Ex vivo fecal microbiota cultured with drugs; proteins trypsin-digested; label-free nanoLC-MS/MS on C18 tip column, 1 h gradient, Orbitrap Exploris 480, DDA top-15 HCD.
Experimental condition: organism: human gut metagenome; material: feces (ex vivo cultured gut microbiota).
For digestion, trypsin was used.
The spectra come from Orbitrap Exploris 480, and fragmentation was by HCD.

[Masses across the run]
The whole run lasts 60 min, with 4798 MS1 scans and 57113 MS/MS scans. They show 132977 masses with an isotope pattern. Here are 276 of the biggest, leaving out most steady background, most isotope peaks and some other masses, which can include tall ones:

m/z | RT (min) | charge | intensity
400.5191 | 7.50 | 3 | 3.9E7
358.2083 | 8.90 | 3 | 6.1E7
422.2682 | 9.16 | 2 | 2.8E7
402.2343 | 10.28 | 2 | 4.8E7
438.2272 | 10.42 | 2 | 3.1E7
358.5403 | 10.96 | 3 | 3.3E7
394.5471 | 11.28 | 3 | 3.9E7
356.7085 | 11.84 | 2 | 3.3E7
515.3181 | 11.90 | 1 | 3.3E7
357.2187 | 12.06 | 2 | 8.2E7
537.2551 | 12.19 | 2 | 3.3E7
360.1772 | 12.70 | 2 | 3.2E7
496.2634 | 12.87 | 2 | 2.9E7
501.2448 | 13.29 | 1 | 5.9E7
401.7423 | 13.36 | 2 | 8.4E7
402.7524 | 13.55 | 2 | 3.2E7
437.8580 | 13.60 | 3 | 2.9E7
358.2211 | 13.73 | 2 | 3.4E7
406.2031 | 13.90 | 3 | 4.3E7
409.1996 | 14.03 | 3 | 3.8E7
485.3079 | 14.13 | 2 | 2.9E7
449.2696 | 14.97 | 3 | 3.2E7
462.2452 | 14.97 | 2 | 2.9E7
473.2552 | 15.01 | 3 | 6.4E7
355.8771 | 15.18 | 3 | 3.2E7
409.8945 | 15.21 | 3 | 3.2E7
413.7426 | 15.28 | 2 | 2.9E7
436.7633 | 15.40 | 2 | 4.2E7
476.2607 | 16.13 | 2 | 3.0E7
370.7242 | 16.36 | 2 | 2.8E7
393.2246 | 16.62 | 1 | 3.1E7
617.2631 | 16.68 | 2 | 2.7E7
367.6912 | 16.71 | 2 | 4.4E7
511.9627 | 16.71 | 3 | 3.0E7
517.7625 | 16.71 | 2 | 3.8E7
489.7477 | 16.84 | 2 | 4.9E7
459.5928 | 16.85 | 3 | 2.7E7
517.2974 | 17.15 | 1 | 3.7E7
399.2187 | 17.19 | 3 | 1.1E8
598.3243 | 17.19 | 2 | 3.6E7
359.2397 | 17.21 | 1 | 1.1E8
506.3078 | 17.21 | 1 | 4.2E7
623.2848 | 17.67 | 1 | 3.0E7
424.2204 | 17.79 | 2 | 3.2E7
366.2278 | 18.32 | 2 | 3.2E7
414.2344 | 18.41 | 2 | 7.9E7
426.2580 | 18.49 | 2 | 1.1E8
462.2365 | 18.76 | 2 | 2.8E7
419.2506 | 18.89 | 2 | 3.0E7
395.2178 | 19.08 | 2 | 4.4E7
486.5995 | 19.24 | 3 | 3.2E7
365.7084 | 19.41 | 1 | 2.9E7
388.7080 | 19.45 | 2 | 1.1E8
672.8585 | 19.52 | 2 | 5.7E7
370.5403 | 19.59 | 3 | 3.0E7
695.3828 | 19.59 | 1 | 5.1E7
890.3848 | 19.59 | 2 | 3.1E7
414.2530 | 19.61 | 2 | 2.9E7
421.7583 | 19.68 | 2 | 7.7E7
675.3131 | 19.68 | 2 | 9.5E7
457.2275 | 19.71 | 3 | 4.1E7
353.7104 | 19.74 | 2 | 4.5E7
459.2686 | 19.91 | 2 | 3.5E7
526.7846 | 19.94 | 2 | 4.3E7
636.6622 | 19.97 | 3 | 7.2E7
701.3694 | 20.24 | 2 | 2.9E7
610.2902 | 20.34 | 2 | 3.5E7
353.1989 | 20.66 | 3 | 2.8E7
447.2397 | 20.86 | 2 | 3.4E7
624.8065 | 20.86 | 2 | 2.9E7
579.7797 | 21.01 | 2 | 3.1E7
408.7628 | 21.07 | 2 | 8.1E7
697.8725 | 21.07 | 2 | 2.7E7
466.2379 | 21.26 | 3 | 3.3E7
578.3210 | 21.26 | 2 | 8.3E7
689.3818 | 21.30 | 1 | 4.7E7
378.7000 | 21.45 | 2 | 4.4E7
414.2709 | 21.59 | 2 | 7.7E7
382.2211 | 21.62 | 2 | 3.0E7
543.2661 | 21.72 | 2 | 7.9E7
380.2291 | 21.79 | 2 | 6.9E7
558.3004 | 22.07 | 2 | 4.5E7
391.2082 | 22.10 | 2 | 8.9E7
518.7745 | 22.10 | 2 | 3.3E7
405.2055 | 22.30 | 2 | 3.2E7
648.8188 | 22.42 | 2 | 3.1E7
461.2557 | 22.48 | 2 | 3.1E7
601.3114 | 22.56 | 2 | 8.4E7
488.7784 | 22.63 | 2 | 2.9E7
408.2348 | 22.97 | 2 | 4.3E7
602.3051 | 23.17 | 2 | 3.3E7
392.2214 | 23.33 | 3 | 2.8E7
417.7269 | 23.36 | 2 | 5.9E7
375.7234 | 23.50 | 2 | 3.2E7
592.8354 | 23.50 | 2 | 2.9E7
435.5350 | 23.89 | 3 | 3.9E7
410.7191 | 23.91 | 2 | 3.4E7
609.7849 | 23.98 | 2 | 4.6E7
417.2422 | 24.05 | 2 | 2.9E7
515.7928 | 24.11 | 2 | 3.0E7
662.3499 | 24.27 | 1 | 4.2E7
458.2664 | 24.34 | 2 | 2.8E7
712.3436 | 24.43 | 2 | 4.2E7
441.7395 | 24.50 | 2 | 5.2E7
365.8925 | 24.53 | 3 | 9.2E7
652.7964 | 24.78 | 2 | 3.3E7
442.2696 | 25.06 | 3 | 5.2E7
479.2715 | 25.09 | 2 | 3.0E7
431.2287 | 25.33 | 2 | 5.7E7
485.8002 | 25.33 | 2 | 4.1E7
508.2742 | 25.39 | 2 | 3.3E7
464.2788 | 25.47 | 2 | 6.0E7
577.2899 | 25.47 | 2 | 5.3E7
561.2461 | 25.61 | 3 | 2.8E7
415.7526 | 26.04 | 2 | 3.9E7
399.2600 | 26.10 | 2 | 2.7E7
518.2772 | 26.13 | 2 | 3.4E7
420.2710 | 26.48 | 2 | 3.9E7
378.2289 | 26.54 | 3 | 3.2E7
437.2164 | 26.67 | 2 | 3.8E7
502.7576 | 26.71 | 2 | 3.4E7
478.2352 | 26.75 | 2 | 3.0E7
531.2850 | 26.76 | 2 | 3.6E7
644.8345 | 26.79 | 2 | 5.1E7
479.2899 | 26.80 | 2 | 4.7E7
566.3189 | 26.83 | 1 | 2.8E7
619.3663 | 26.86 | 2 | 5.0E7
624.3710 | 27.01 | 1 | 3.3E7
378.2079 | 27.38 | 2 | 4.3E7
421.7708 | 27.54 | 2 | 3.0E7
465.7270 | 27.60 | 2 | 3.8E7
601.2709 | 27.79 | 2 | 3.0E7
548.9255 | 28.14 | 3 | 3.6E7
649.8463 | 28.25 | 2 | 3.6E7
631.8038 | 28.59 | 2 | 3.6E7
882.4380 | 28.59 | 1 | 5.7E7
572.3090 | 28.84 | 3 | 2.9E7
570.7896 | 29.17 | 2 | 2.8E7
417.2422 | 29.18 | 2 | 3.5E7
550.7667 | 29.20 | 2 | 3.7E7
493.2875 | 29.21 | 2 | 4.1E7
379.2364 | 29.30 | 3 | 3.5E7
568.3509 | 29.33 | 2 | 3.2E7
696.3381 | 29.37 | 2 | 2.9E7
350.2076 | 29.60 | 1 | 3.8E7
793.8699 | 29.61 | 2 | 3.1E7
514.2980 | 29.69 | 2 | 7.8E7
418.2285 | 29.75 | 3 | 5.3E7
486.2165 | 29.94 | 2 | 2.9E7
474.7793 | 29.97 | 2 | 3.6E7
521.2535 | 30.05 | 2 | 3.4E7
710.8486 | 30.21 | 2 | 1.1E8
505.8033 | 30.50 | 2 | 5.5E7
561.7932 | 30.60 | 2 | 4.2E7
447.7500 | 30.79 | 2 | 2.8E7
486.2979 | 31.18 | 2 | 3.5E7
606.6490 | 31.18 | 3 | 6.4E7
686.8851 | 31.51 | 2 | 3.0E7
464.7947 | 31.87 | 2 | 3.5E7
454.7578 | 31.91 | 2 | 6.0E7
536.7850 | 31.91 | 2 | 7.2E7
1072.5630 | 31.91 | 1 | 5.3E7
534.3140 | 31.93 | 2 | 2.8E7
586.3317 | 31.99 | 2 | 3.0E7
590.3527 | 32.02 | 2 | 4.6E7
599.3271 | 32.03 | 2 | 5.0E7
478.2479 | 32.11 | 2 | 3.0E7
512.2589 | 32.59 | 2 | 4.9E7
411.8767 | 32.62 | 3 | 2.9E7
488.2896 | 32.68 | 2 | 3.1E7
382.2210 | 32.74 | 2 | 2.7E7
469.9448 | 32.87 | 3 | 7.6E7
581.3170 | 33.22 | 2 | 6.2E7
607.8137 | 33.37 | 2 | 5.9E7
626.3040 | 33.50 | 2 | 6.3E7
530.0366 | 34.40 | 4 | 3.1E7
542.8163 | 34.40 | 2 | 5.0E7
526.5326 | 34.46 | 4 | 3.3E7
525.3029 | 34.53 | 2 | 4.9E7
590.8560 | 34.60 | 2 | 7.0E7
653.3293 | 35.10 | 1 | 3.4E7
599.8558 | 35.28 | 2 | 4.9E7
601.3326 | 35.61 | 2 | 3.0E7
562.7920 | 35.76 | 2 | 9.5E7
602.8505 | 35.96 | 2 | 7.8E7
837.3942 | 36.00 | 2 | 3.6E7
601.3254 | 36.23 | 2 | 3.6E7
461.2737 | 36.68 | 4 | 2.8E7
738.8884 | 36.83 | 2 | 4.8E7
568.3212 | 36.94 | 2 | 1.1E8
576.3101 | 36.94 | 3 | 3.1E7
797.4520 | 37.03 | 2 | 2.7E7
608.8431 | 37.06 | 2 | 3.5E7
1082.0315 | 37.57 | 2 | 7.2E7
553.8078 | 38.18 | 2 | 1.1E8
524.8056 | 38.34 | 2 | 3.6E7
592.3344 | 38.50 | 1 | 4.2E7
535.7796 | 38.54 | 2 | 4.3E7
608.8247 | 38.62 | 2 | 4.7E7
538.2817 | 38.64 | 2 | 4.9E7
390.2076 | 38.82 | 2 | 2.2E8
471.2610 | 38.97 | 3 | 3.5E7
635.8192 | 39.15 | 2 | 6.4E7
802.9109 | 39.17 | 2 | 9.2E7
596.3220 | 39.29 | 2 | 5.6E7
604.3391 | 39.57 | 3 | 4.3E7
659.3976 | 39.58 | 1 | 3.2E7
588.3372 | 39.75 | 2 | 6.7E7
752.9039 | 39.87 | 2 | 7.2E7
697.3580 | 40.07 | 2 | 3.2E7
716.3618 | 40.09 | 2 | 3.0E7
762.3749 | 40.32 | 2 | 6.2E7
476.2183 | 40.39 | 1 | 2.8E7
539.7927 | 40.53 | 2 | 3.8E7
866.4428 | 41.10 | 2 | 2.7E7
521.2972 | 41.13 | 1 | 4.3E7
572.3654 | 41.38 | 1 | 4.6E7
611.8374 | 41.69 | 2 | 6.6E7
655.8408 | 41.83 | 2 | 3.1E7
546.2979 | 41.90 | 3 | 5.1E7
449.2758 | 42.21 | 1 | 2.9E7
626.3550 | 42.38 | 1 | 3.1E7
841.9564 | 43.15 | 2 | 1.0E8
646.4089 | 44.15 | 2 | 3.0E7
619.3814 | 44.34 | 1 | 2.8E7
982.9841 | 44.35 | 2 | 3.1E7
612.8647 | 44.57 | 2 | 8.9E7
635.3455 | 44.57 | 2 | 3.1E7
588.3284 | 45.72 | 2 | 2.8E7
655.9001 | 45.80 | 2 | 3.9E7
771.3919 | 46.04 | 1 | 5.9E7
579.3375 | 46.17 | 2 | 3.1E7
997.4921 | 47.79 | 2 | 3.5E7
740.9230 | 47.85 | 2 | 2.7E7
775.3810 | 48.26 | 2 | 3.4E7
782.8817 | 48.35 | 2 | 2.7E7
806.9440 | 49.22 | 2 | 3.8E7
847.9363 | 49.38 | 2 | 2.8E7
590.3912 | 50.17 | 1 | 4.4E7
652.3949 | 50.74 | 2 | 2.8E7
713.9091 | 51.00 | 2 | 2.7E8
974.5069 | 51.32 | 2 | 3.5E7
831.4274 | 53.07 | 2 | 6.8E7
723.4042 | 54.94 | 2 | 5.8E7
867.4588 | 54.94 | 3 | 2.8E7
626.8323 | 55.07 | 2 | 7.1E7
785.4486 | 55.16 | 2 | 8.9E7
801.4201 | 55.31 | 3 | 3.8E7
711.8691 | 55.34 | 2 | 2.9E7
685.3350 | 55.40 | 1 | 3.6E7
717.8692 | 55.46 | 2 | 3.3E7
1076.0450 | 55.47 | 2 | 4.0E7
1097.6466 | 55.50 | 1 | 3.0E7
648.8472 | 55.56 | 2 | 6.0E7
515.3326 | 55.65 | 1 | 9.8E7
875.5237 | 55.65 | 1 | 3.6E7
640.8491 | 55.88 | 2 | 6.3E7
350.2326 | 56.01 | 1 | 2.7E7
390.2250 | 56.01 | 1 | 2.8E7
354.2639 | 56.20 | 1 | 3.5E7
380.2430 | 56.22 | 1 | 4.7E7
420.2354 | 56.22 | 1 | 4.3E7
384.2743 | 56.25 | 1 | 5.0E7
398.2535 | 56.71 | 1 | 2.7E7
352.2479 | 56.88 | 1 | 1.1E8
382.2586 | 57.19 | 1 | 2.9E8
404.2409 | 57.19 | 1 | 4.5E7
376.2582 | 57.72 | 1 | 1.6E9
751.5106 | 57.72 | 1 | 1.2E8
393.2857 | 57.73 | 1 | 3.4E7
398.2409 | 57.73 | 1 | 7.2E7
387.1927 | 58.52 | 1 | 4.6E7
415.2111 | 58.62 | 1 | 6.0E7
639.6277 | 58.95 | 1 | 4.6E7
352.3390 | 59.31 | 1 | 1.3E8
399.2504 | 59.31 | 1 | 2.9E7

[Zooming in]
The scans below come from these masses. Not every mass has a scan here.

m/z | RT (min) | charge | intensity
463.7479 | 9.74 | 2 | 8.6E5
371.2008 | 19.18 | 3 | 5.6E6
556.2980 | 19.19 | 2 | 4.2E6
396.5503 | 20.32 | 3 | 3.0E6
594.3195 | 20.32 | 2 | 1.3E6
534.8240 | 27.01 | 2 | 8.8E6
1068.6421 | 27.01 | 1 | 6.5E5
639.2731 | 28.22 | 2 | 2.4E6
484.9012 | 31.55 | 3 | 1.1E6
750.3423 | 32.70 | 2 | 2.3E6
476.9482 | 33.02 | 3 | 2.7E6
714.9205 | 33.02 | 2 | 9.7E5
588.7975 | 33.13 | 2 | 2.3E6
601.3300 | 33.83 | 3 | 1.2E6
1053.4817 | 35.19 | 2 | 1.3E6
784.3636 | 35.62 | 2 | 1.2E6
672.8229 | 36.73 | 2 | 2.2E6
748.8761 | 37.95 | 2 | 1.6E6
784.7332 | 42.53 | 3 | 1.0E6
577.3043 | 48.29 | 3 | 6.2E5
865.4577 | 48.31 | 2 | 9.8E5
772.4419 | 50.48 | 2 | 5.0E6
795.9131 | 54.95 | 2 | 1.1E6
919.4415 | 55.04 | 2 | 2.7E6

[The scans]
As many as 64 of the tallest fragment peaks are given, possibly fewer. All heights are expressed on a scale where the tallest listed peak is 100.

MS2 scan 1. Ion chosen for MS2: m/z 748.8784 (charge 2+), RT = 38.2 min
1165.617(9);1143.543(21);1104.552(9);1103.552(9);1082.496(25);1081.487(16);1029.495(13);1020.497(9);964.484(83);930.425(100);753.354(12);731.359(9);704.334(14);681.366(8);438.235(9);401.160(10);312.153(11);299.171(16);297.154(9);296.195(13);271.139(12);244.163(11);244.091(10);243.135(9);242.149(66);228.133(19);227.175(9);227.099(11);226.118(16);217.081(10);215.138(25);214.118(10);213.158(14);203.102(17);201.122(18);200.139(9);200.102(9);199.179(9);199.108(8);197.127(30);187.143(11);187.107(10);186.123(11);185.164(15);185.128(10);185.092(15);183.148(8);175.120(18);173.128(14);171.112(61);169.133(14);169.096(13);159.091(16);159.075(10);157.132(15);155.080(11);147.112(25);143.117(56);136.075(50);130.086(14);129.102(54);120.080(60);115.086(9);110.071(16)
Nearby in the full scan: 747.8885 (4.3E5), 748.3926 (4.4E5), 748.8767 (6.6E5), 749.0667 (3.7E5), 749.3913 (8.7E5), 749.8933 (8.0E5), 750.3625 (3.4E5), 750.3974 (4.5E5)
Ranking:
1. TTESLPGEFPYVR picked at isotope +1 0.40
Marked peaks:
ion	m/z
y1	175.120
y5	681.366
y8	964.484
b2	203.102
b2-H2O	185.092
b4-H2O	401.160
immonium F	120.080
immonium Y	136.075

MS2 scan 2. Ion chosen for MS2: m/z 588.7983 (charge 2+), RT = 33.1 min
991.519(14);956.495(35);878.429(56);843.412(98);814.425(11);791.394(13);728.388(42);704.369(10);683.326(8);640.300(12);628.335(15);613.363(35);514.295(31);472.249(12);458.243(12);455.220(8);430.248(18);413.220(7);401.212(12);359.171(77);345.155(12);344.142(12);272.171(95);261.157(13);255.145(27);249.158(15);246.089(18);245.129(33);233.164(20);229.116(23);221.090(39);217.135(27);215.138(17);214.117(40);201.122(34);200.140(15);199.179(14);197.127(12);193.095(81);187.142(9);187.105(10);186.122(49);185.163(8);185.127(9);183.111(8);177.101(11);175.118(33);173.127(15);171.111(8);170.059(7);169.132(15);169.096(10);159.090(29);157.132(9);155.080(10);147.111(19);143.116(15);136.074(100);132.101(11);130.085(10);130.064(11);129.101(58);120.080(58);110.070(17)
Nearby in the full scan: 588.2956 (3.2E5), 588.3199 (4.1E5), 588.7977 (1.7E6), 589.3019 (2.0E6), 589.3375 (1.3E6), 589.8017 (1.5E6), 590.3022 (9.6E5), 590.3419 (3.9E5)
Ranking:
1. GYIDDVIEPR 0.99
Marked peaks:
ion	m/z
y1	175.118
y2	272.171
y3	401.212
y4	514.295
y5	613.363
y6	728.388
y7	843.412
y8	956.495
b2	221.090
y2-NH3	255.145
a2	193.095
int IDD	344.142
immonium Y	136.074

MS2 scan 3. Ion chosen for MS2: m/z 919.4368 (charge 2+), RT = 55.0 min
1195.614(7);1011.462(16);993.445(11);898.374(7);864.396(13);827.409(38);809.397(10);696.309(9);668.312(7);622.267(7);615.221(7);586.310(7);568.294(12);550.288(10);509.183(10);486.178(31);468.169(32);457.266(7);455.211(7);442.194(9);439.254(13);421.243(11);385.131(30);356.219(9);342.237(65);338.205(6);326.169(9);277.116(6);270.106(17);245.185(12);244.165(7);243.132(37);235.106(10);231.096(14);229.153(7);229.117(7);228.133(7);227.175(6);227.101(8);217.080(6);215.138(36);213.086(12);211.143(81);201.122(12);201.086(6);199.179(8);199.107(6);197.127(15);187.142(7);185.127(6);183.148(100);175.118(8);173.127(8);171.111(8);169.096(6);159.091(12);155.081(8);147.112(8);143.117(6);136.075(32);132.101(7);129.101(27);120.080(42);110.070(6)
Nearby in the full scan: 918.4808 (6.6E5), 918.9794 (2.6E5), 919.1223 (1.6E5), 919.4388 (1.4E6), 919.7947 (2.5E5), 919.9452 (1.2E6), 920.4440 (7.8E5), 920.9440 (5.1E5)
Ranking:
1. ELLTEYDFPGDDTPII 0.99
Marked peaks:
ion	m/z
y1	132.101
y2	245.185
y3	342.237
y8	827.409
b2	243.132
b3	356.219
b4	457.266
b5	586.310
b7	864.396
b8	1011.462
y2-H2O	227.175
y8-H2O	809.397
b3-H2O	338.205
b4-H2O	439.254
b5-H2O	568.294
b8-H2O	993.445
a2	215.138
int PGD	270.106
int PGDD	385.131
int PGDDT	486.178
int TEYD	509.183
immonium F	120.080
immonium Y	136.075

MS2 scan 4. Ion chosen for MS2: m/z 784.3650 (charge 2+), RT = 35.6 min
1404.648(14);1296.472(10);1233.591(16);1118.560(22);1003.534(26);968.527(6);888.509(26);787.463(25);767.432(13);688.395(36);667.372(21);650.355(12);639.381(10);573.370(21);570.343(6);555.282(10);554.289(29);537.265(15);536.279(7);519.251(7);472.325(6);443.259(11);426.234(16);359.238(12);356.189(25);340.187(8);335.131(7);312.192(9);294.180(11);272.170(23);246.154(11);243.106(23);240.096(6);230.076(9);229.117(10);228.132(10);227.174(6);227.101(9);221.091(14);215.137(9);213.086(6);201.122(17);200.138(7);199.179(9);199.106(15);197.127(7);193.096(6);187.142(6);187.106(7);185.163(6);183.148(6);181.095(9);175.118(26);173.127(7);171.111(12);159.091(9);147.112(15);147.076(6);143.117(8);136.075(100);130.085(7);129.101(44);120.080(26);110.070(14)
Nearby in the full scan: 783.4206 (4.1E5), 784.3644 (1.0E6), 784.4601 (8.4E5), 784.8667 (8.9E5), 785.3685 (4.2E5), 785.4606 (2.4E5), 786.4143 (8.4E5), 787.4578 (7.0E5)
Ranking:
1. YGNDDDTVDTLLAR 0.99
Marked peaks:
ion	m/z
y1	175.118
y2	246.154
y3	359.238
y4	472.325
y5	573.370
y6	688.395
y7	787.463
y8	888.509
y9	1003.534
y10	1118.560
y11	1233.591
y13	1404.648
b2	221.091
b3	335.131
a2	193.096
immonium Y	136.075

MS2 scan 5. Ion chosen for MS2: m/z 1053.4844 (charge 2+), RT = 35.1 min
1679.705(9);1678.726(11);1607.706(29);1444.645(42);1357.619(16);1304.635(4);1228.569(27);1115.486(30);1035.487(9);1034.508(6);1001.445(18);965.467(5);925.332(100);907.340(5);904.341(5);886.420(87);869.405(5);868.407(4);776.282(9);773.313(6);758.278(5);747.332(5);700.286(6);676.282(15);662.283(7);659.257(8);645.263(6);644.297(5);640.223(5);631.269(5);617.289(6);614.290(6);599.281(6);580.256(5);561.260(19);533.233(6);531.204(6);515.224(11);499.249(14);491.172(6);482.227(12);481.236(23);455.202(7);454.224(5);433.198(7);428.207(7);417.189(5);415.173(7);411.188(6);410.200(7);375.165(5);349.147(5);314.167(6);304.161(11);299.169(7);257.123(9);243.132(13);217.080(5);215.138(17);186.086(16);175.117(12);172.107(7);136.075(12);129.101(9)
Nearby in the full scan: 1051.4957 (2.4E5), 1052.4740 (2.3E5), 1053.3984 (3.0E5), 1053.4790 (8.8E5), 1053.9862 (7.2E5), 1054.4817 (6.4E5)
Ranking:
1. ELANAYSELNDPLDQEER 0.50
2. ELANAYSELNDPIDQEER 0.50
The sequence fits with Ile and with Leu.
Marked peaks for the leading candidate:
ion	m/z
y1	175.117
y2	304.161
y3	433.198
y4	561.260
y5	676.282
y7	886.420
y8	1001.445
y9	1115.486
y10	1228.569
y11	1357.619
y12	1444.645
y13	1607.706
y14	1678.726
b2	243.132
b3	314.167
b4	428.207
b5	499.249
y5-NH3	659.257
y7-H2O	868.407
y7-NH3	869.405
b4-H2O	410.200
b4-NH3	411.188
b5-H2O	481.236
b5-NH3	482.227
b6-H2O	644.297
a2	215.138
int AN	186.086
int SE	217.080
int ANA	257.123
int LAN	299.169
int NAY	349.147
int PLDQ	454.224
immonium Y	136.075

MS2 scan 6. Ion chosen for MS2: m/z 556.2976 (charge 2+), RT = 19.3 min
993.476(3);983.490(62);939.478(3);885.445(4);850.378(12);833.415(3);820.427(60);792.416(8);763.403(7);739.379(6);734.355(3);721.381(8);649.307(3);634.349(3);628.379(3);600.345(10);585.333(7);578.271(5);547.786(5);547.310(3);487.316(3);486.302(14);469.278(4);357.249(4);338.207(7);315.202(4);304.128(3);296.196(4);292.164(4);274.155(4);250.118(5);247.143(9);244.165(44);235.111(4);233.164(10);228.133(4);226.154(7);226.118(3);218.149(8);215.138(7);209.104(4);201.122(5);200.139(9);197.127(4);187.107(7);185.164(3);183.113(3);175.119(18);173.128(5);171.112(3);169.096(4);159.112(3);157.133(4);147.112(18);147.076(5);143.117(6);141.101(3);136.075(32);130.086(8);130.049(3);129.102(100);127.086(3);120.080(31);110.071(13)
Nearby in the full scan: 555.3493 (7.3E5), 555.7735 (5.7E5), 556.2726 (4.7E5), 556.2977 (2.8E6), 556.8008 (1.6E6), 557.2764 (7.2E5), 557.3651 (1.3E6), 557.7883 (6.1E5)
Ranking:
1. KYGYNPITR 0.99
Marked peaks:
ion	m/z
y1	175.119
y4	486.302
y5	600.345
y6	763.403
y7	820.427
y8	983.490
b2	292.164
y4-NH3	469.278
b2-H2O	274.155
precursor-NH3++	547.786
immonium Y	136.075

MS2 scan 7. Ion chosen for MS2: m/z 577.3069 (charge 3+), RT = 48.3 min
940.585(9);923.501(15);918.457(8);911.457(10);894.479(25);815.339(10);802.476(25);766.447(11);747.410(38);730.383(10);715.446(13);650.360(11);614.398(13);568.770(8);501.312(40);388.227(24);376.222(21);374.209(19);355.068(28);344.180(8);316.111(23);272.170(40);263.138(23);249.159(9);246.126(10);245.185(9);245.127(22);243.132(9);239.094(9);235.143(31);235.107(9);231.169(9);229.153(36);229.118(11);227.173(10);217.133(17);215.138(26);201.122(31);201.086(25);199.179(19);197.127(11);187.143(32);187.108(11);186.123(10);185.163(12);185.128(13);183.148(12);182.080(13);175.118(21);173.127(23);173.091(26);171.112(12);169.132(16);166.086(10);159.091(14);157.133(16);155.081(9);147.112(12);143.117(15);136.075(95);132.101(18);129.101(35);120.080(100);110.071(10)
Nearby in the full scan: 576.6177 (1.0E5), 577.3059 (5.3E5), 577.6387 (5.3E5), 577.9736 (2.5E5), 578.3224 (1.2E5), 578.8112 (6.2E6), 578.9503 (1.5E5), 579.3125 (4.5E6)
Ranking:
1. AEDIEGEALSTLIVNR 0.99
Marked peaks:
ion	m/z
y1	175.118
y3	388.227
y4	501.312
y5	614.398
y6	715.446
y7	802.476
b2	201.086
b3	316.111
b8	815.339
a2	173.091

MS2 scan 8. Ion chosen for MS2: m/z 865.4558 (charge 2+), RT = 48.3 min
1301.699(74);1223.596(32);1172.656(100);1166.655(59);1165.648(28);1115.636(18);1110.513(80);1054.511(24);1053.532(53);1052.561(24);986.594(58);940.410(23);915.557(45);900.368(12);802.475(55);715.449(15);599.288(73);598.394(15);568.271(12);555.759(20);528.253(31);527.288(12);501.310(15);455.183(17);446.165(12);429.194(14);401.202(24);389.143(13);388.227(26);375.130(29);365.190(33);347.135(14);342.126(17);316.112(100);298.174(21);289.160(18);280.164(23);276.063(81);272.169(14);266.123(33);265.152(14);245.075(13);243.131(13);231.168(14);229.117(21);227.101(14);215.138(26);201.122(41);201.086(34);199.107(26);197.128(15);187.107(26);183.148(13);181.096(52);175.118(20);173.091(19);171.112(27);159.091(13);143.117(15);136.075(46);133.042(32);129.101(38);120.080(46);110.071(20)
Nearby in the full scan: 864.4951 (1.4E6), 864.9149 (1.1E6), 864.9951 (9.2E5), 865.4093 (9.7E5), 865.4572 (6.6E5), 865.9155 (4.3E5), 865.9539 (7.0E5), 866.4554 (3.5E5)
Same neutral mass as scan 7, at another charge and at about the same time. The peaks in common include scan 7's b2, b3, y1, y3, y4, y6 and y7.
Ranking:
1. AEDIEGEALSTLIVNR 0.99
Marked peaks:
ion	m/z
y1	175.118
y2	289.160
y3	388.227
y4	501.310
y6	715.449
y7	802.475
y8	915.557
y9	986.594
y10	1115.636
y11	1172.656
y12	1301.699
b2	201.086
b3	316.112
b4	429.194
a2	173.091
a4	401.202

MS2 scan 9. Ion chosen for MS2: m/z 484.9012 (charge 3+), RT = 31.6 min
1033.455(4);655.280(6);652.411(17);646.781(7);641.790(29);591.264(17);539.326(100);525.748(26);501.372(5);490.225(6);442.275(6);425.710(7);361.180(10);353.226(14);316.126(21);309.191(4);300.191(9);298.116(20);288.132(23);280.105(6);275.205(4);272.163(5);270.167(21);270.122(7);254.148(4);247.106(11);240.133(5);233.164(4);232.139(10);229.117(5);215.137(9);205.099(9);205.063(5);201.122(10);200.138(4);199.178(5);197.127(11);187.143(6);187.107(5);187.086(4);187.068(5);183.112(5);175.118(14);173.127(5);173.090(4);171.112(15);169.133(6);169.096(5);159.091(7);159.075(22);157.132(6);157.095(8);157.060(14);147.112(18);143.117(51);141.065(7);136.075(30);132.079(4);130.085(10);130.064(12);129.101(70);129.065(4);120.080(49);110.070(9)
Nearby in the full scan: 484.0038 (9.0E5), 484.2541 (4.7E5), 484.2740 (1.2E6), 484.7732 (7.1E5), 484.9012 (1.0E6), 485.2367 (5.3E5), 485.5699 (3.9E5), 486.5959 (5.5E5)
Ranking:
1. GLTMAEAFRDEGR 0.99
Marked peaks:
ion	m/z
y1	175.118
y2	232.139
y3	361.180
y7++	425.710
y8++	490.225
y9++	525.748
y10++	591.264
y11++	641.790
b2	171.112
y9-NH3	1033.455
b3-H2O	254.148
a2	143.117
immonium F	120.080

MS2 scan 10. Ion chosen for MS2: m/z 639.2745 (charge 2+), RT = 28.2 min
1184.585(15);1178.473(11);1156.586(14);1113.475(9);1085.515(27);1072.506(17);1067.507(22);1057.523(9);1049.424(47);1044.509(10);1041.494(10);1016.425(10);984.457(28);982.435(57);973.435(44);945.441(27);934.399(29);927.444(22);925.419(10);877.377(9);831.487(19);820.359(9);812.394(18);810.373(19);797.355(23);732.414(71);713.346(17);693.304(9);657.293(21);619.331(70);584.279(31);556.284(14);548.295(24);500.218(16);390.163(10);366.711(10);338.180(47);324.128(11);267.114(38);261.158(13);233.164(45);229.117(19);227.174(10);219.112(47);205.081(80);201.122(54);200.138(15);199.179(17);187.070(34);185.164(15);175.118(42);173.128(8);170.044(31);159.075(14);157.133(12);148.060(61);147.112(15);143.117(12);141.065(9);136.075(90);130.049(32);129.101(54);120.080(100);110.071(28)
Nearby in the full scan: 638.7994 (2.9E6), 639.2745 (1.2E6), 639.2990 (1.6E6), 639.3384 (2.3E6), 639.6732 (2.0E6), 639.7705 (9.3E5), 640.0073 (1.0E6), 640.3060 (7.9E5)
Ranking:
1. VEDGGYGFDYR 0.99
Marked peaks:
ion	m/z
y1	175.118
y2	338.180
y5	657.293
y6	820.359
y7	877.377
y8	934.399
y9	1049.424
y10	1178.473
b2	229.117
a2	201.122
immonium F	120.080
immonium Y	136.075
Another precursor seems to contribute: VNDREVVDGTVIAMNKR (3+), giving y4 548.295, y5 619.331, y6 732.414, y7 831.487, b8 927.444, b10 1085.515, b11 1184.585

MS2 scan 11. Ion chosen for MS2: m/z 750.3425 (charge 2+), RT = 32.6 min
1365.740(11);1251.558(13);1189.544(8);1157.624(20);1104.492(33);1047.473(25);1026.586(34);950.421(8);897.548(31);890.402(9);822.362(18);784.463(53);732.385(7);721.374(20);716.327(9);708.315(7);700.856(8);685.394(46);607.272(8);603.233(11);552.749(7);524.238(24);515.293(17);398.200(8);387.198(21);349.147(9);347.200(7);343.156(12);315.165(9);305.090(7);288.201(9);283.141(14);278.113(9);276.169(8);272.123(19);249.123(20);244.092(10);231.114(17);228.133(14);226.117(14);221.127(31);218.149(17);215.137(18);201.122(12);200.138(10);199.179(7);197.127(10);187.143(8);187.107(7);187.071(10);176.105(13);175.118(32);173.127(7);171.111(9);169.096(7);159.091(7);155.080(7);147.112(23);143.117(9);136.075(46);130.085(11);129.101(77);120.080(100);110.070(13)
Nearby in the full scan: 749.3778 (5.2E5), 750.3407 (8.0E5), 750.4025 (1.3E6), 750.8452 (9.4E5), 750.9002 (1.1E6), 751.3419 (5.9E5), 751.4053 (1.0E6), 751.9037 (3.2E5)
Ranking:
1. FTFGPQNTMEEAK 0.99
Marked peaks:
ion	m/z
y1	147.112
y2	218.149
y5	607.272
y6	708.315
y7	822.362
y8	950.421
y9	1047.473
y9++	524.238
y10	1104.492
y10++	552.749
y11	1251.558
b2	249.123
y1-H2O	129.101
y1-NH3	130.085
y2-H2O	200.138
y2-NH3	201.122
b2-H2O	231.114
a2	221.127
int GPQ	283.141
immonium F	120.080
Another precursor seems to contribute: VGDAMEIVGIKPDR (2+), giving y1 175.118, b3 272.123, y3 387.198, y4 515.293, y6 685.394, b7 716.327, y7 784.463, y8 897.548, y9 1026.586, y10 1157.624

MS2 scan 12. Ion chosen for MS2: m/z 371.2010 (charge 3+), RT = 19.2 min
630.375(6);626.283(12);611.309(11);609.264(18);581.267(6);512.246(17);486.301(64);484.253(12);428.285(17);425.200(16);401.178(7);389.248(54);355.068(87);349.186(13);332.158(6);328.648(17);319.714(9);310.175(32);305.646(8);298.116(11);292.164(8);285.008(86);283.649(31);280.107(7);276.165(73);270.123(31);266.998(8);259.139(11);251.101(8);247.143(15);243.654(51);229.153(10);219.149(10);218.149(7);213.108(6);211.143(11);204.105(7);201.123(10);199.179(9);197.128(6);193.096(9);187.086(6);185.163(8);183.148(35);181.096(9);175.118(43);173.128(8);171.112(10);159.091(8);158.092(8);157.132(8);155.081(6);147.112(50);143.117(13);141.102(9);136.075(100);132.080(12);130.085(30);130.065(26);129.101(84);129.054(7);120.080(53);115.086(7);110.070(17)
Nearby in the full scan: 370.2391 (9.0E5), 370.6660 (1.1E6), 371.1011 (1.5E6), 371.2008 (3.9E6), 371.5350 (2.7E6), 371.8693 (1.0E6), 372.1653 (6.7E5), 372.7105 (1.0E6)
Same neutral mass as scan 6, in a different charge state and at about the same time. The peaks in common include that scan's b2, y1 and y4.
Ranking:
1. KYGYNPITR 0.99
Marked peaks:
ion	m/z
y1	175.118
y2	276.165
y3	389.248
y4	486.301
y4++	243.654
b2	292.164
b3	349.186
b4	512.246
y1-NH3	158.092
y2-NH3	259.139
b3-NH3	332.158
b5-NH3	609.264
a4	484.253
immonium Y	136.075

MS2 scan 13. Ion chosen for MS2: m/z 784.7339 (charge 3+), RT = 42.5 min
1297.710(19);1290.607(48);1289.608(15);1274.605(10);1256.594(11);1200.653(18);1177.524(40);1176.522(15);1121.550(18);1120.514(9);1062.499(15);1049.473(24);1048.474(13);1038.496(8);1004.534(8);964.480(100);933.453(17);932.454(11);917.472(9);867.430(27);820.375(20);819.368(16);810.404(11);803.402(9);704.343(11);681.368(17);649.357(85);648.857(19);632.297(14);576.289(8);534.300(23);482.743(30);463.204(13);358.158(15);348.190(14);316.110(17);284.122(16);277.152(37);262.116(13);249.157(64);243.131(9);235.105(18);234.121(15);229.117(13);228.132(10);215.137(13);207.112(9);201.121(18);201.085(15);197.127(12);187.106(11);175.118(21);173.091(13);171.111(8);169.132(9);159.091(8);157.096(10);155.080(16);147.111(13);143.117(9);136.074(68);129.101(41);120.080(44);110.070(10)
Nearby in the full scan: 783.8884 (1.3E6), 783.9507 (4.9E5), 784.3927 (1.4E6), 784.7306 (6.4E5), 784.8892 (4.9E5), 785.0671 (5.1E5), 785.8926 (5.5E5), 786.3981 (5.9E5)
Ranking:
1. AEDIEGLKTTESLPGEFPYVR picked at isotope +1 0.90
Marked peaks:
ion	m/z
y1	175.118
y4	534.300
y5	681.368
y6	810.404
y7	867.430
y8	964.480
y8++	482.743
b2	201.085
b3	316.110
b12	1274.605
y14-H2O++	803.402
b12-H2O	1256.594
a2	173.091
int PGE	284.122
int EDI	358.158
immonium F	120.080
immonium Y	136.074

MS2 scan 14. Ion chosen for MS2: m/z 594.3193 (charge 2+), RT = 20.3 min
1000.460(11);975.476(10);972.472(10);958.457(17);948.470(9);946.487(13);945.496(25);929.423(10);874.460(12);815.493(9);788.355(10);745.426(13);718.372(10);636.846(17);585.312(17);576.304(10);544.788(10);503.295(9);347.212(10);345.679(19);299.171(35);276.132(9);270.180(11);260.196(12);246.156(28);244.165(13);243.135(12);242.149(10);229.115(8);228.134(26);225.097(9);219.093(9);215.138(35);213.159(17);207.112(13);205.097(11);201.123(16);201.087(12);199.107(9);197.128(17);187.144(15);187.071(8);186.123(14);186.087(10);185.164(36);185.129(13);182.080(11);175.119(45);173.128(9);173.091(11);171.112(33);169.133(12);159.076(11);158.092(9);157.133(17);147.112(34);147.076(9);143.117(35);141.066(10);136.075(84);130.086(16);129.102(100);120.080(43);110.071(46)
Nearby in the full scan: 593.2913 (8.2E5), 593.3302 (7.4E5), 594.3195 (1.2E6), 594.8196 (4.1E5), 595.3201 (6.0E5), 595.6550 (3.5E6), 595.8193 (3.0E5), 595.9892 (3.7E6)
Ranking:
1. ELAEEIKEAR 0.85
Marked peaks:
ion	m/z
y1	175.119
y2	246.156
y4	503.295
y6	745.426
y7	874.460
y8	945.496
b2	243.135
y1-NH3	158.092
a2	215.138
precursor-H2O++	585.312

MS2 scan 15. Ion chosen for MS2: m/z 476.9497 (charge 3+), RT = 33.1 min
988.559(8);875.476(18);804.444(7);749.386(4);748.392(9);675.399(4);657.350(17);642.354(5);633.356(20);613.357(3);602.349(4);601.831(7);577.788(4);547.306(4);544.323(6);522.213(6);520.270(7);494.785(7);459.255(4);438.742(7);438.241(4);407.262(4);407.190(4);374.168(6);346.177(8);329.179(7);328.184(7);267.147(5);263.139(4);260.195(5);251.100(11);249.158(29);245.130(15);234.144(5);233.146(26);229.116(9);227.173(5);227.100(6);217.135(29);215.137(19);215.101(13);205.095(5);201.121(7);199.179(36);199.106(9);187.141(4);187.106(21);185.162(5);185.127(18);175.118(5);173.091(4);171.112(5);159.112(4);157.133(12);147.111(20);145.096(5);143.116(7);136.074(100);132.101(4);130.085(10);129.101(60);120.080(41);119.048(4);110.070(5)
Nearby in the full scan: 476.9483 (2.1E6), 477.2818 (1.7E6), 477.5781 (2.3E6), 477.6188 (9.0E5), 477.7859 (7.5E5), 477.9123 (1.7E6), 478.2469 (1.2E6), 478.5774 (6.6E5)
Ranking:
1. LIDVIAEKAELSK 0.99
Marked peaks:
ion	m/z
y1	147.111
y2	234.144
y5	547.306
y6	675.399
y7	804.444
y8	875.476
y8++	438.241
y9	988.559
y9++	494.785
y10++	544.323
y11++	601.831
b2	227.173
y1-H2O	129.101
y1-NH3	130.085
b12-NH3++	633.356
a2	199.179
int IDV	328.184
int AEK	329.179

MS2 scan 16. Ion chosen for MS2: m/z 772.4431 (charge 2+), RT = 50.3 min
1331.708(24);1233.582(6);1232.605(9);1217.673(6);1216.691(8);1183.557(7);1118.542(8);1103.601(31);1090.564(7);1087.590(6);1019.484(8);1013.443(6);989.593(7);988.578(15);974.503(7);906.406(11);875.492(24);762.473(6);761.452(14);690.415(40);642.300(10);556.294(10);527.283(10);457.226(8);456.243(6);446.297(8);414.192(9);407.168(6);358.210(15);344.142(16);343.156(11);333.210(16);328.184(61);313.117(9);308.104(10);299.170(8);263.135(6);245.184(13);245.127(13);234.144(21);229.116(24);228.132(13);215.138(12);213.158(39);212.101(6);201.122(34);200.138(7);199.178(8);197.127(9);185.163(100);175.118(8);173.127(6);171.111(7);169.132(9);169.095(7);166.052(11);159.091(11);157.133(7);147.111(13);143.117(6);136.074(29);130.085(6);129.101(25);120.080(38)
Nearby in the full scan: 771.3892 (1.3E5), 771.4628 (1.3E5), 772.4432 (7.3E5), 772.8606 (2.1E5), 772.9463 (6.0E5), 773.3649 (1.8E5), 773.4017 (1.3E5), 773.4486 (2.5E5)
Ranking:
1. VIDIDLNAPFIVSK 0.99
Marked peaks:
ion	m/z
y1	147.111
y2	234.144
y3	333.210
y4	446.297
y6	690.415
y7	761.452
y8	875.492
y9	988.578
y10	1103.601
y11	1216.691
y12	1331.708
b2	213.158
b3	328.184
b5	556.294
y1-H2O	129.101
y1-NH3	130.085
a2	185.163
int AP	169.095
int LN-CO	200.138
int ID-CO	201.122
int LN	228.132
int ID	229.116
int PF	245.127
int LNA	299.170
int DLN	343.156
int DID	344.142
int PFI	358.210
int IDLN	456.243
int IDID	457.226
immonium F	120.080

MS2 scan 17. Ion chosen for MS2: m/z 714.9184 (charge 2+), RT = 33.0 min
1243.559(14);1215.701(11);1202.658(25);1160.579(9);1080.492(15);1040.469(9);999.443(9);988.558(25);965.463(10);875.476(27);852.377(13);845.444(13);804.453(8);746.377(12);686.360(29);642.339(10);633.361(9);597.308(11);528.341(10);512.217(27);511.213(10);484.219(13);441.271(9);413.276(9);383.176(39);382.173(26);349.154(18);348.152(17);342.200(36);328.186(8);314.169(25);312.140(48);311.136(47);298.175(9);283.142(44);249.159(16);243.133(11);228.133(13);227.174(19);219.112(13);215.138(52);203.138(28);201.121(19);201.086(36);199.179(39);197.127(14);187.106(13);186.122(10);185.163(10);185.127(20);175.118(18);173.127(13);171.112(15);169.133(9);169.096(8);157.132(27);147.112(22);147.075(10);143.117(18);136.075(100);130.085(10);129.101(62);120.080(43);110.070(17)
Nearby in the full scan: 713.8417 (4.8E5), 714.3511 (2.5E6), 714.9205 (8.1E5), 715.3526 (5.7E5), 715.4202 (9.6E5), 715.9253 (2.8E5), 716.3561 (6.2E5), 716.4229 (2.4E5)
The same neutral mass as scan 15, at another charge and at about the same time. Recurring here: that scan's b2, y1, y8 and y9.
Ranking:
1. LIDVIAEKAELSK 0.99
Marked peaks:
ion	m/z
y1	147.112
y8	875.476
y9	988.558
y11	1202.658
b2	227.174
b3	342.200
b4	441.271
y1-H2O	129.101
y1-NH3	130.085
a2	199.179

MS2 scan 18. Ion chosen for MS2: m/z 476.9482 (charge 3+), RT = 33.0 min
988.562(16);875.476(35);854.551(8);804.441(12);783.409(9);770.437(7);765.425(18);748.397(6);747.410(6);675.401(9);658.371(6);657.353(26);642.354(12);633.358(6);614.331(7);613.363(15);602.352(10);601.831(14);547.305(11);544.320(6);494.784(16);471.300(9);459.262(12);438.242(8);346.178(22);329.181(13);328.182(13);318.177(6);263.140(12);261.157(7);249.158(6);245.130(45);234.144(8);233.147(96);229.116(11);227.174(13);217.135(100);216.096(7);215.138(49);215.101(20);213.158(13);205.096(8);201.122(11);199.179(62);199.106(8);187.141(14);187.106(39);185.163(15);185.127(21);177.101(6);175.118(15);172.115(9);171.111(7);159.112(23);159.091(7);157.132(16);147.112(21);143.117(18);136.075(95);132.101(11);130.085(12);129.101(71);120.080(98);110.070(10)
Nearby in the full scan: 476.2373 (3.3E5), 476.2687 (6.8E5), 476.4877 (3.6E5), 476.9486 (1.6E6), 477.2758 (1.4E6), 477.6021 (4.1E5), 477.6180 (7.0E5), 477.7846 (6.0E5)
Same neutral mass as scan 17, in a different charge state and at about the same time. Shared peaks include that scan's b2, y1, y8 and y9.
Ranking:
1. LIDVIAEKAELSK 0.99
Marked peaks:
ion	m/z
y1	147.112
y2	234.144
y5	547.305
y6	675.401
y7	804.441
y8	875.476
y8++	438.242
y9	988.562
y9++	494.784
y10++	544.320
y11++	601.831
y12++	658.371
b2	227.174
y1-H2O	129.101
y1-NH3	130.085
a2	199.179

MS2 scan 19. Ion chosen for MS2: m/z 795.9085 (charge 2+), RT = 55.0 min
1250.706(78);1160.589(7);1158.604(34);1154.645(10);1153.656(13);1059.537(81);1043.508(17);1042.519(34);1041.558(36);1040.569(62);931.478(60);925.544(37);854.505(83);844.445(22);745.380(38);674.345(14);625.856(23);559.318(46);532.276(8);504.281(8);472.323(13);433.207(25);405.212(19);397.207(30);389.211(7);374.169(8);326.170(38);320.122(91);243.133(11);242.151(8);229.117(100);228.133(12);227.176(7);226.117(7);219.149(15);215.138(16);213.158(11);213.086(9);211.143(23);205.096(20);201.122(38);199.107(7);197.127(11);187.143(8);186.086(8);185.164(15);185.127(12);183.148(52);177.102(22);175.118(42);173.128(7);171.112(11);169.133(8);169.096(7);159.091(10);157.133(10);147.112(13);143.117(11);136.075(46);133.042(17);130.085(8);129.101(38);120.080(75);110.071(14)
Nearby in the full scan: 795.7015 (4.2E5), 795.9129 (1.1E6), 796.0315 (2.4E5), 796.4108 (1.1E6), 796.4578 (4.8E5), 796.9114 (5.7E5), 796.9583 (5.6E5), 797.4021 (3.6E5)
Ranking:
1. GFDLVQSVADGLVDR 0.99
Marked peaks:
ion	m/z
y1	175.118
y3	389.211
y5	559.318
y6	674.345
y7	745.380
y8	844.445
y9	931.478
y10	1059.537
y11	1158.604
b2	205.096
b3	320.122
b4	433.207
b5	532.276
y10-NH3	1042.519
a2	177.102
a4	405.212
a5	504.281
immonium F	120.080

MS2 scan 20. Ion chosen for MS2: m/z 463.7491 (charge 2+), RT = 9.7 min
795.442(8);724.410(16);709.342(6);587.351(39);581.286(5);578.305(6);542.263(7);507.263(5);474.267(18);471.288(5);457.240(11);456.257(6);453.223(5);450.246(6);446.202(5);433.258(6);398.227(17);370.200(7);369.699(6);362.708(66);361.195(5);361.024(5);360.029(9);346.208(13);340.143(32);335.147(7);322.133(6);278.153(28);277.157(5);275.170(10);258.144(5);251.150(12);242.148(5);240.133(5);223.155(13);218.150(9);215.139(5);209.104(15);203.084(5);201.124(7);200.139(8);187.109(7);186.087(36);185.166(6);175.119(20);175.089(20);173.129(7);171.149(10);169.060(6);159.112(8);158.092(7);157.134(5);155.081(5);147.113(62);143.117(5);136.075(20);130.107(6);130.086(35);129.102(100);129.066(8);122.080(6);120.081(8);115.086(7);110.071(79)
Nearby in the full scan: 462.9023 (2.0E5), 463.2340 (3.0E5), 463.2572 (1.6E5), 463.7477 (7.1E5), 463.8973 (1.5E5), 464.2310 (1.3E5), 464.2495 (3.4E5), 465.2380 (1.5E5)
Ranking:
1. MAHIQAGAK 0.99
Marked peaks:
ion	m/z
y1	147.113
y2	218.150
y3	275.170
y4	346.208
y5	474.267
y6	587.351
y7	724.410
y7++	362.708
y8	795.442
y8++	398.227
b2	203.084
b3	340.143
b4	453.223
b5	581.286
b7	709.342
y1-H2O	129.102
y1-NH3	130.086
y2-H2O	200.139
y2-NH3	201.124
y3-NH3	258.144
y5-NH3	457.240
b3-H2O	322.133
a2	175.089
int AG	129.066
int AH	209.104
int HI-CO	223.155
int IQ	242.148
int HI	251.150
int AHIQ	450.246
immonium H	110.071
y1-H2O iso1	130.107

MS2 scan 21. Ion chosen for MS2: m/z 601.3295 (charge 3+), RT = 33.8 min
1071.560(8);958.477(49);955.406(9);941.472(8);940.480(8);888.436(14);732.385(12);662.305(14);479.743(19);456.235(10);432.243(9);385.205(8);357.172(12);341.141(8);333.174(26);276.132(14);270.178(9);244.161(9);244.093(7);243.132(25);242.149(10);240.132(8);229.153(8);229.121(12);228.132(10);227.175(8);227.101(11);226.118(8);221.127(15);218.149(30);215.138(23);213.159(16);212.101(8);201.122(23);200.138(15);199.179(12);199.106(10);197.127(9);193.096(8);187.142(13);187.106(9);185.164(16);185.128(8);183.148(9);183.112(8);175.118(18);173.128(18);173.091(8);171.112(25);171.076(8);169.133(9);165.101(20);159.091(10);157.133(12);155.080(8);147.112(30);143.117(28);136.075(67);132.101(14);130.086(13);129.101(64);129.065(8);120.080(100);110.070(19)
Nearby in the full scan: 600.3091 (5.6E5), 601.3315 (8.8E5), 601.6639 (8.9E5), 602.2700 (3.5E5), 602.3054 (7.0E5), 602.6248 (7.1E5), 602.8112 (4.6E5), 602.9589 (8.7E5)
Ranking:
1. FQQTILLPENVEKDK 0.90
Marked peaks:
ion	m/z
y1	147.112
y6	732.385
y8	958.477
y8++	479.743
y9	1071.560
b2	276.132
y1-H2O	129.101
y1-NH3	130.086
y3-NH3++	187.106
int PEN	341.141
immonium F	120.080

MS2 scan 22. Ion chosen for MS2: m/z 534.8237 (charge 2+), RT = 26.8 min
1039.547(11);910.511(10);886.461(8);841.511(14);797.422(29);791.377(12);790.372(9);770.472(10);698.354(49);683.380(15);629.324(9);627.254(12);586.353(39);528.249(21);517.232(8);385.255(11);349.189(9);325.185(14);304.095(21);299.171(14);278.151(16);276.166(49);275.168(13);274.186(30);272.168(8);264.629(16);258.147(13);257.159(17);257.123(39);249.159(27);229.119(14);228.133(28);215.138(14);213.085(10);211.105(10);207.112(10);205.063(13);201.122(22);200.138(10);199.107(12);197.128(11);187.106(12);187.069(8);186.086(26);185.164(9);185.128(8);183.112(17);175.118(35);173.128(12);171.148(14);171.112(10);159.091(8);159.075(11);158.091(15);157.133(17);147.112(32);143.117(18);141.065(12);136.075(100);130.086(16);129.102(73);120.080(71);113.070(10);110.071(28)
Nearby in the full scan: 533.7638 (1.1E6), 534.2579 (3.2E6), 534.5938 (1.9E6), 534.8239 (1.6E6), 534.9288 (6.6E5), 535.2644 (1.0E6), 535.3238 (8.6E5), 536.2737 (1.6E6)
Ranking:
1. INAALPTIQK 0.99
Marked peaks:
ion	m/z
y1	147.112
y2	275.168
y5	586.353
y7	770.472
y8	841.511
b2	228.133
b3	299.171
y1-H2O	129.102
y1-NH3	130.086
y2-H2O	257.159
y2-NH3	258.147
b2-NH3	211.105
a2	200.138

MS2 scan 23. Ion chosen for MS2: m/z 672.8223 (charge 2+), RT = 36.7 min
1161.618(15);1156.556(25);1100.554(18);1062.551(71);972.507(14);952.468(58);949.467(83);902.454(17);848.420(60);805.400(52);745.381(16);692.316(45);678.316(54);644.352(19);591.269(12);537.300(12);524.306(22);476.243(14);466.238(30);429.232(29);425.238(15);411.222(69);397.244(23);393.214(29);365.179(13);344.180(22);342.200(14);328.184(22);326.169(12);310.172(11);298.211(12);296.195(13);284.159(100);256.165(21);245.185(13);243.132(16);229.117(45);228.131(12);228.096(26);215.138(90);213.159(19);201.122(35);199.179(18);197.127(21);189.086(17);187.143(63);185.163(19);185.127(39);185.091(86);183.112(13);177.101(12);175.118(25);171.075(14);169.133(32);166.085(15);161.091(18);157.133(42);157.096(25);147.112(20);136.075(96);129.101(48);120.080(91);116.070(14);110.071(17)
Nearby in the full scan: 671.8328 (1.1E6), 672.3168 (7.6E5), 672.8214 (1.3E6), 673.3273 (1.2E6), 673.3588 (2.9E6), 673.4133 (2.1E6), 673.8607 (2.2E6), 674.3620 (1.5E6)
Ranking:
1. STGFFLTDETAR 0.99
Marked peaks:
ion	m/z
y1	175.118
y4	476.243
y5	591.269
y6	692.316
y7	805.400
y8	952.468
y10	1156.556
b2	189.086
b2-H2O	171.075
b3-H2O	228.096
a2	161.091
immonium F	120.080

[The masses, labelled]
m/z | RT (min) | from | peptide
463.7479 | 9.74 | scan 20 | MAHIQAGAK
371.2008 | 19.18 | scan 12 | KYGYNPITR
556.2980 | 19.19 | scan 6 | KYGYNPITR
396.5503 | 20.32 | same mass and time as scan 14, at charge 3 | ELAEEIKEAR
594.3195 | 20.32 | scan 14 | ELAEEIKEAR
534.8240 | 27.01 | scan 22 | INAALPTIQK
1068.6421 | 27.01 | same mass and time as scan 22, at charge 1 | INAALPTIQK
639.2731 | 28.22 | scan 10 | VEDGGYGFDYR
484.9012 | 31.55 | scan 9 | GLTMAEAFRDEGR
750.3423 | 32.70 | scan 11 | FTFGPQNTMEEAK
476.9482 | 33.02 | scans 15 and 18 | LIDVIAEKAELSK
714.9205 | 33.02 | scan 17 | LIDVIAEKAELSK
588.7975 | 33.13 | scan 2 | GYIDDVIEPR
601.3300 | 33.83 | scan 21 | FQQTILLPENVEKDK
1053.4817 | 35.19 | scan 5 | ELANAYSELNDPLDQEER (I or L uncertain)
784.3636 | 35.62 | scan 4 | YGNDDDTVDTLLAR
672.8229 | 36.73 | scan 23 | STGFFLTDETAR
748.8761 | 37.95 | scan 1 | TTESLPGEFPYVR picked at isotope +1 (only a guess)
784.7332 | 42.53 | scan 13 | AEDIEGLKTTESLPGEFPYVR picked at isotope +1
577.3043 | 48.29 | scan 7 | AEDIEGEALSTLIVNR
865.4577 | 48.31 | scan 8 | AEDIEGEALSTLIVNR
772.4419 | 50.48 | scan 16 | VIDIDLNAPFIVSK
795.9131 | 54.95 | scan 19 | GFDLVQSVADGLVDR
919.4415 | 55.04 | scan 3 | ELLTEYDFPGDDTPII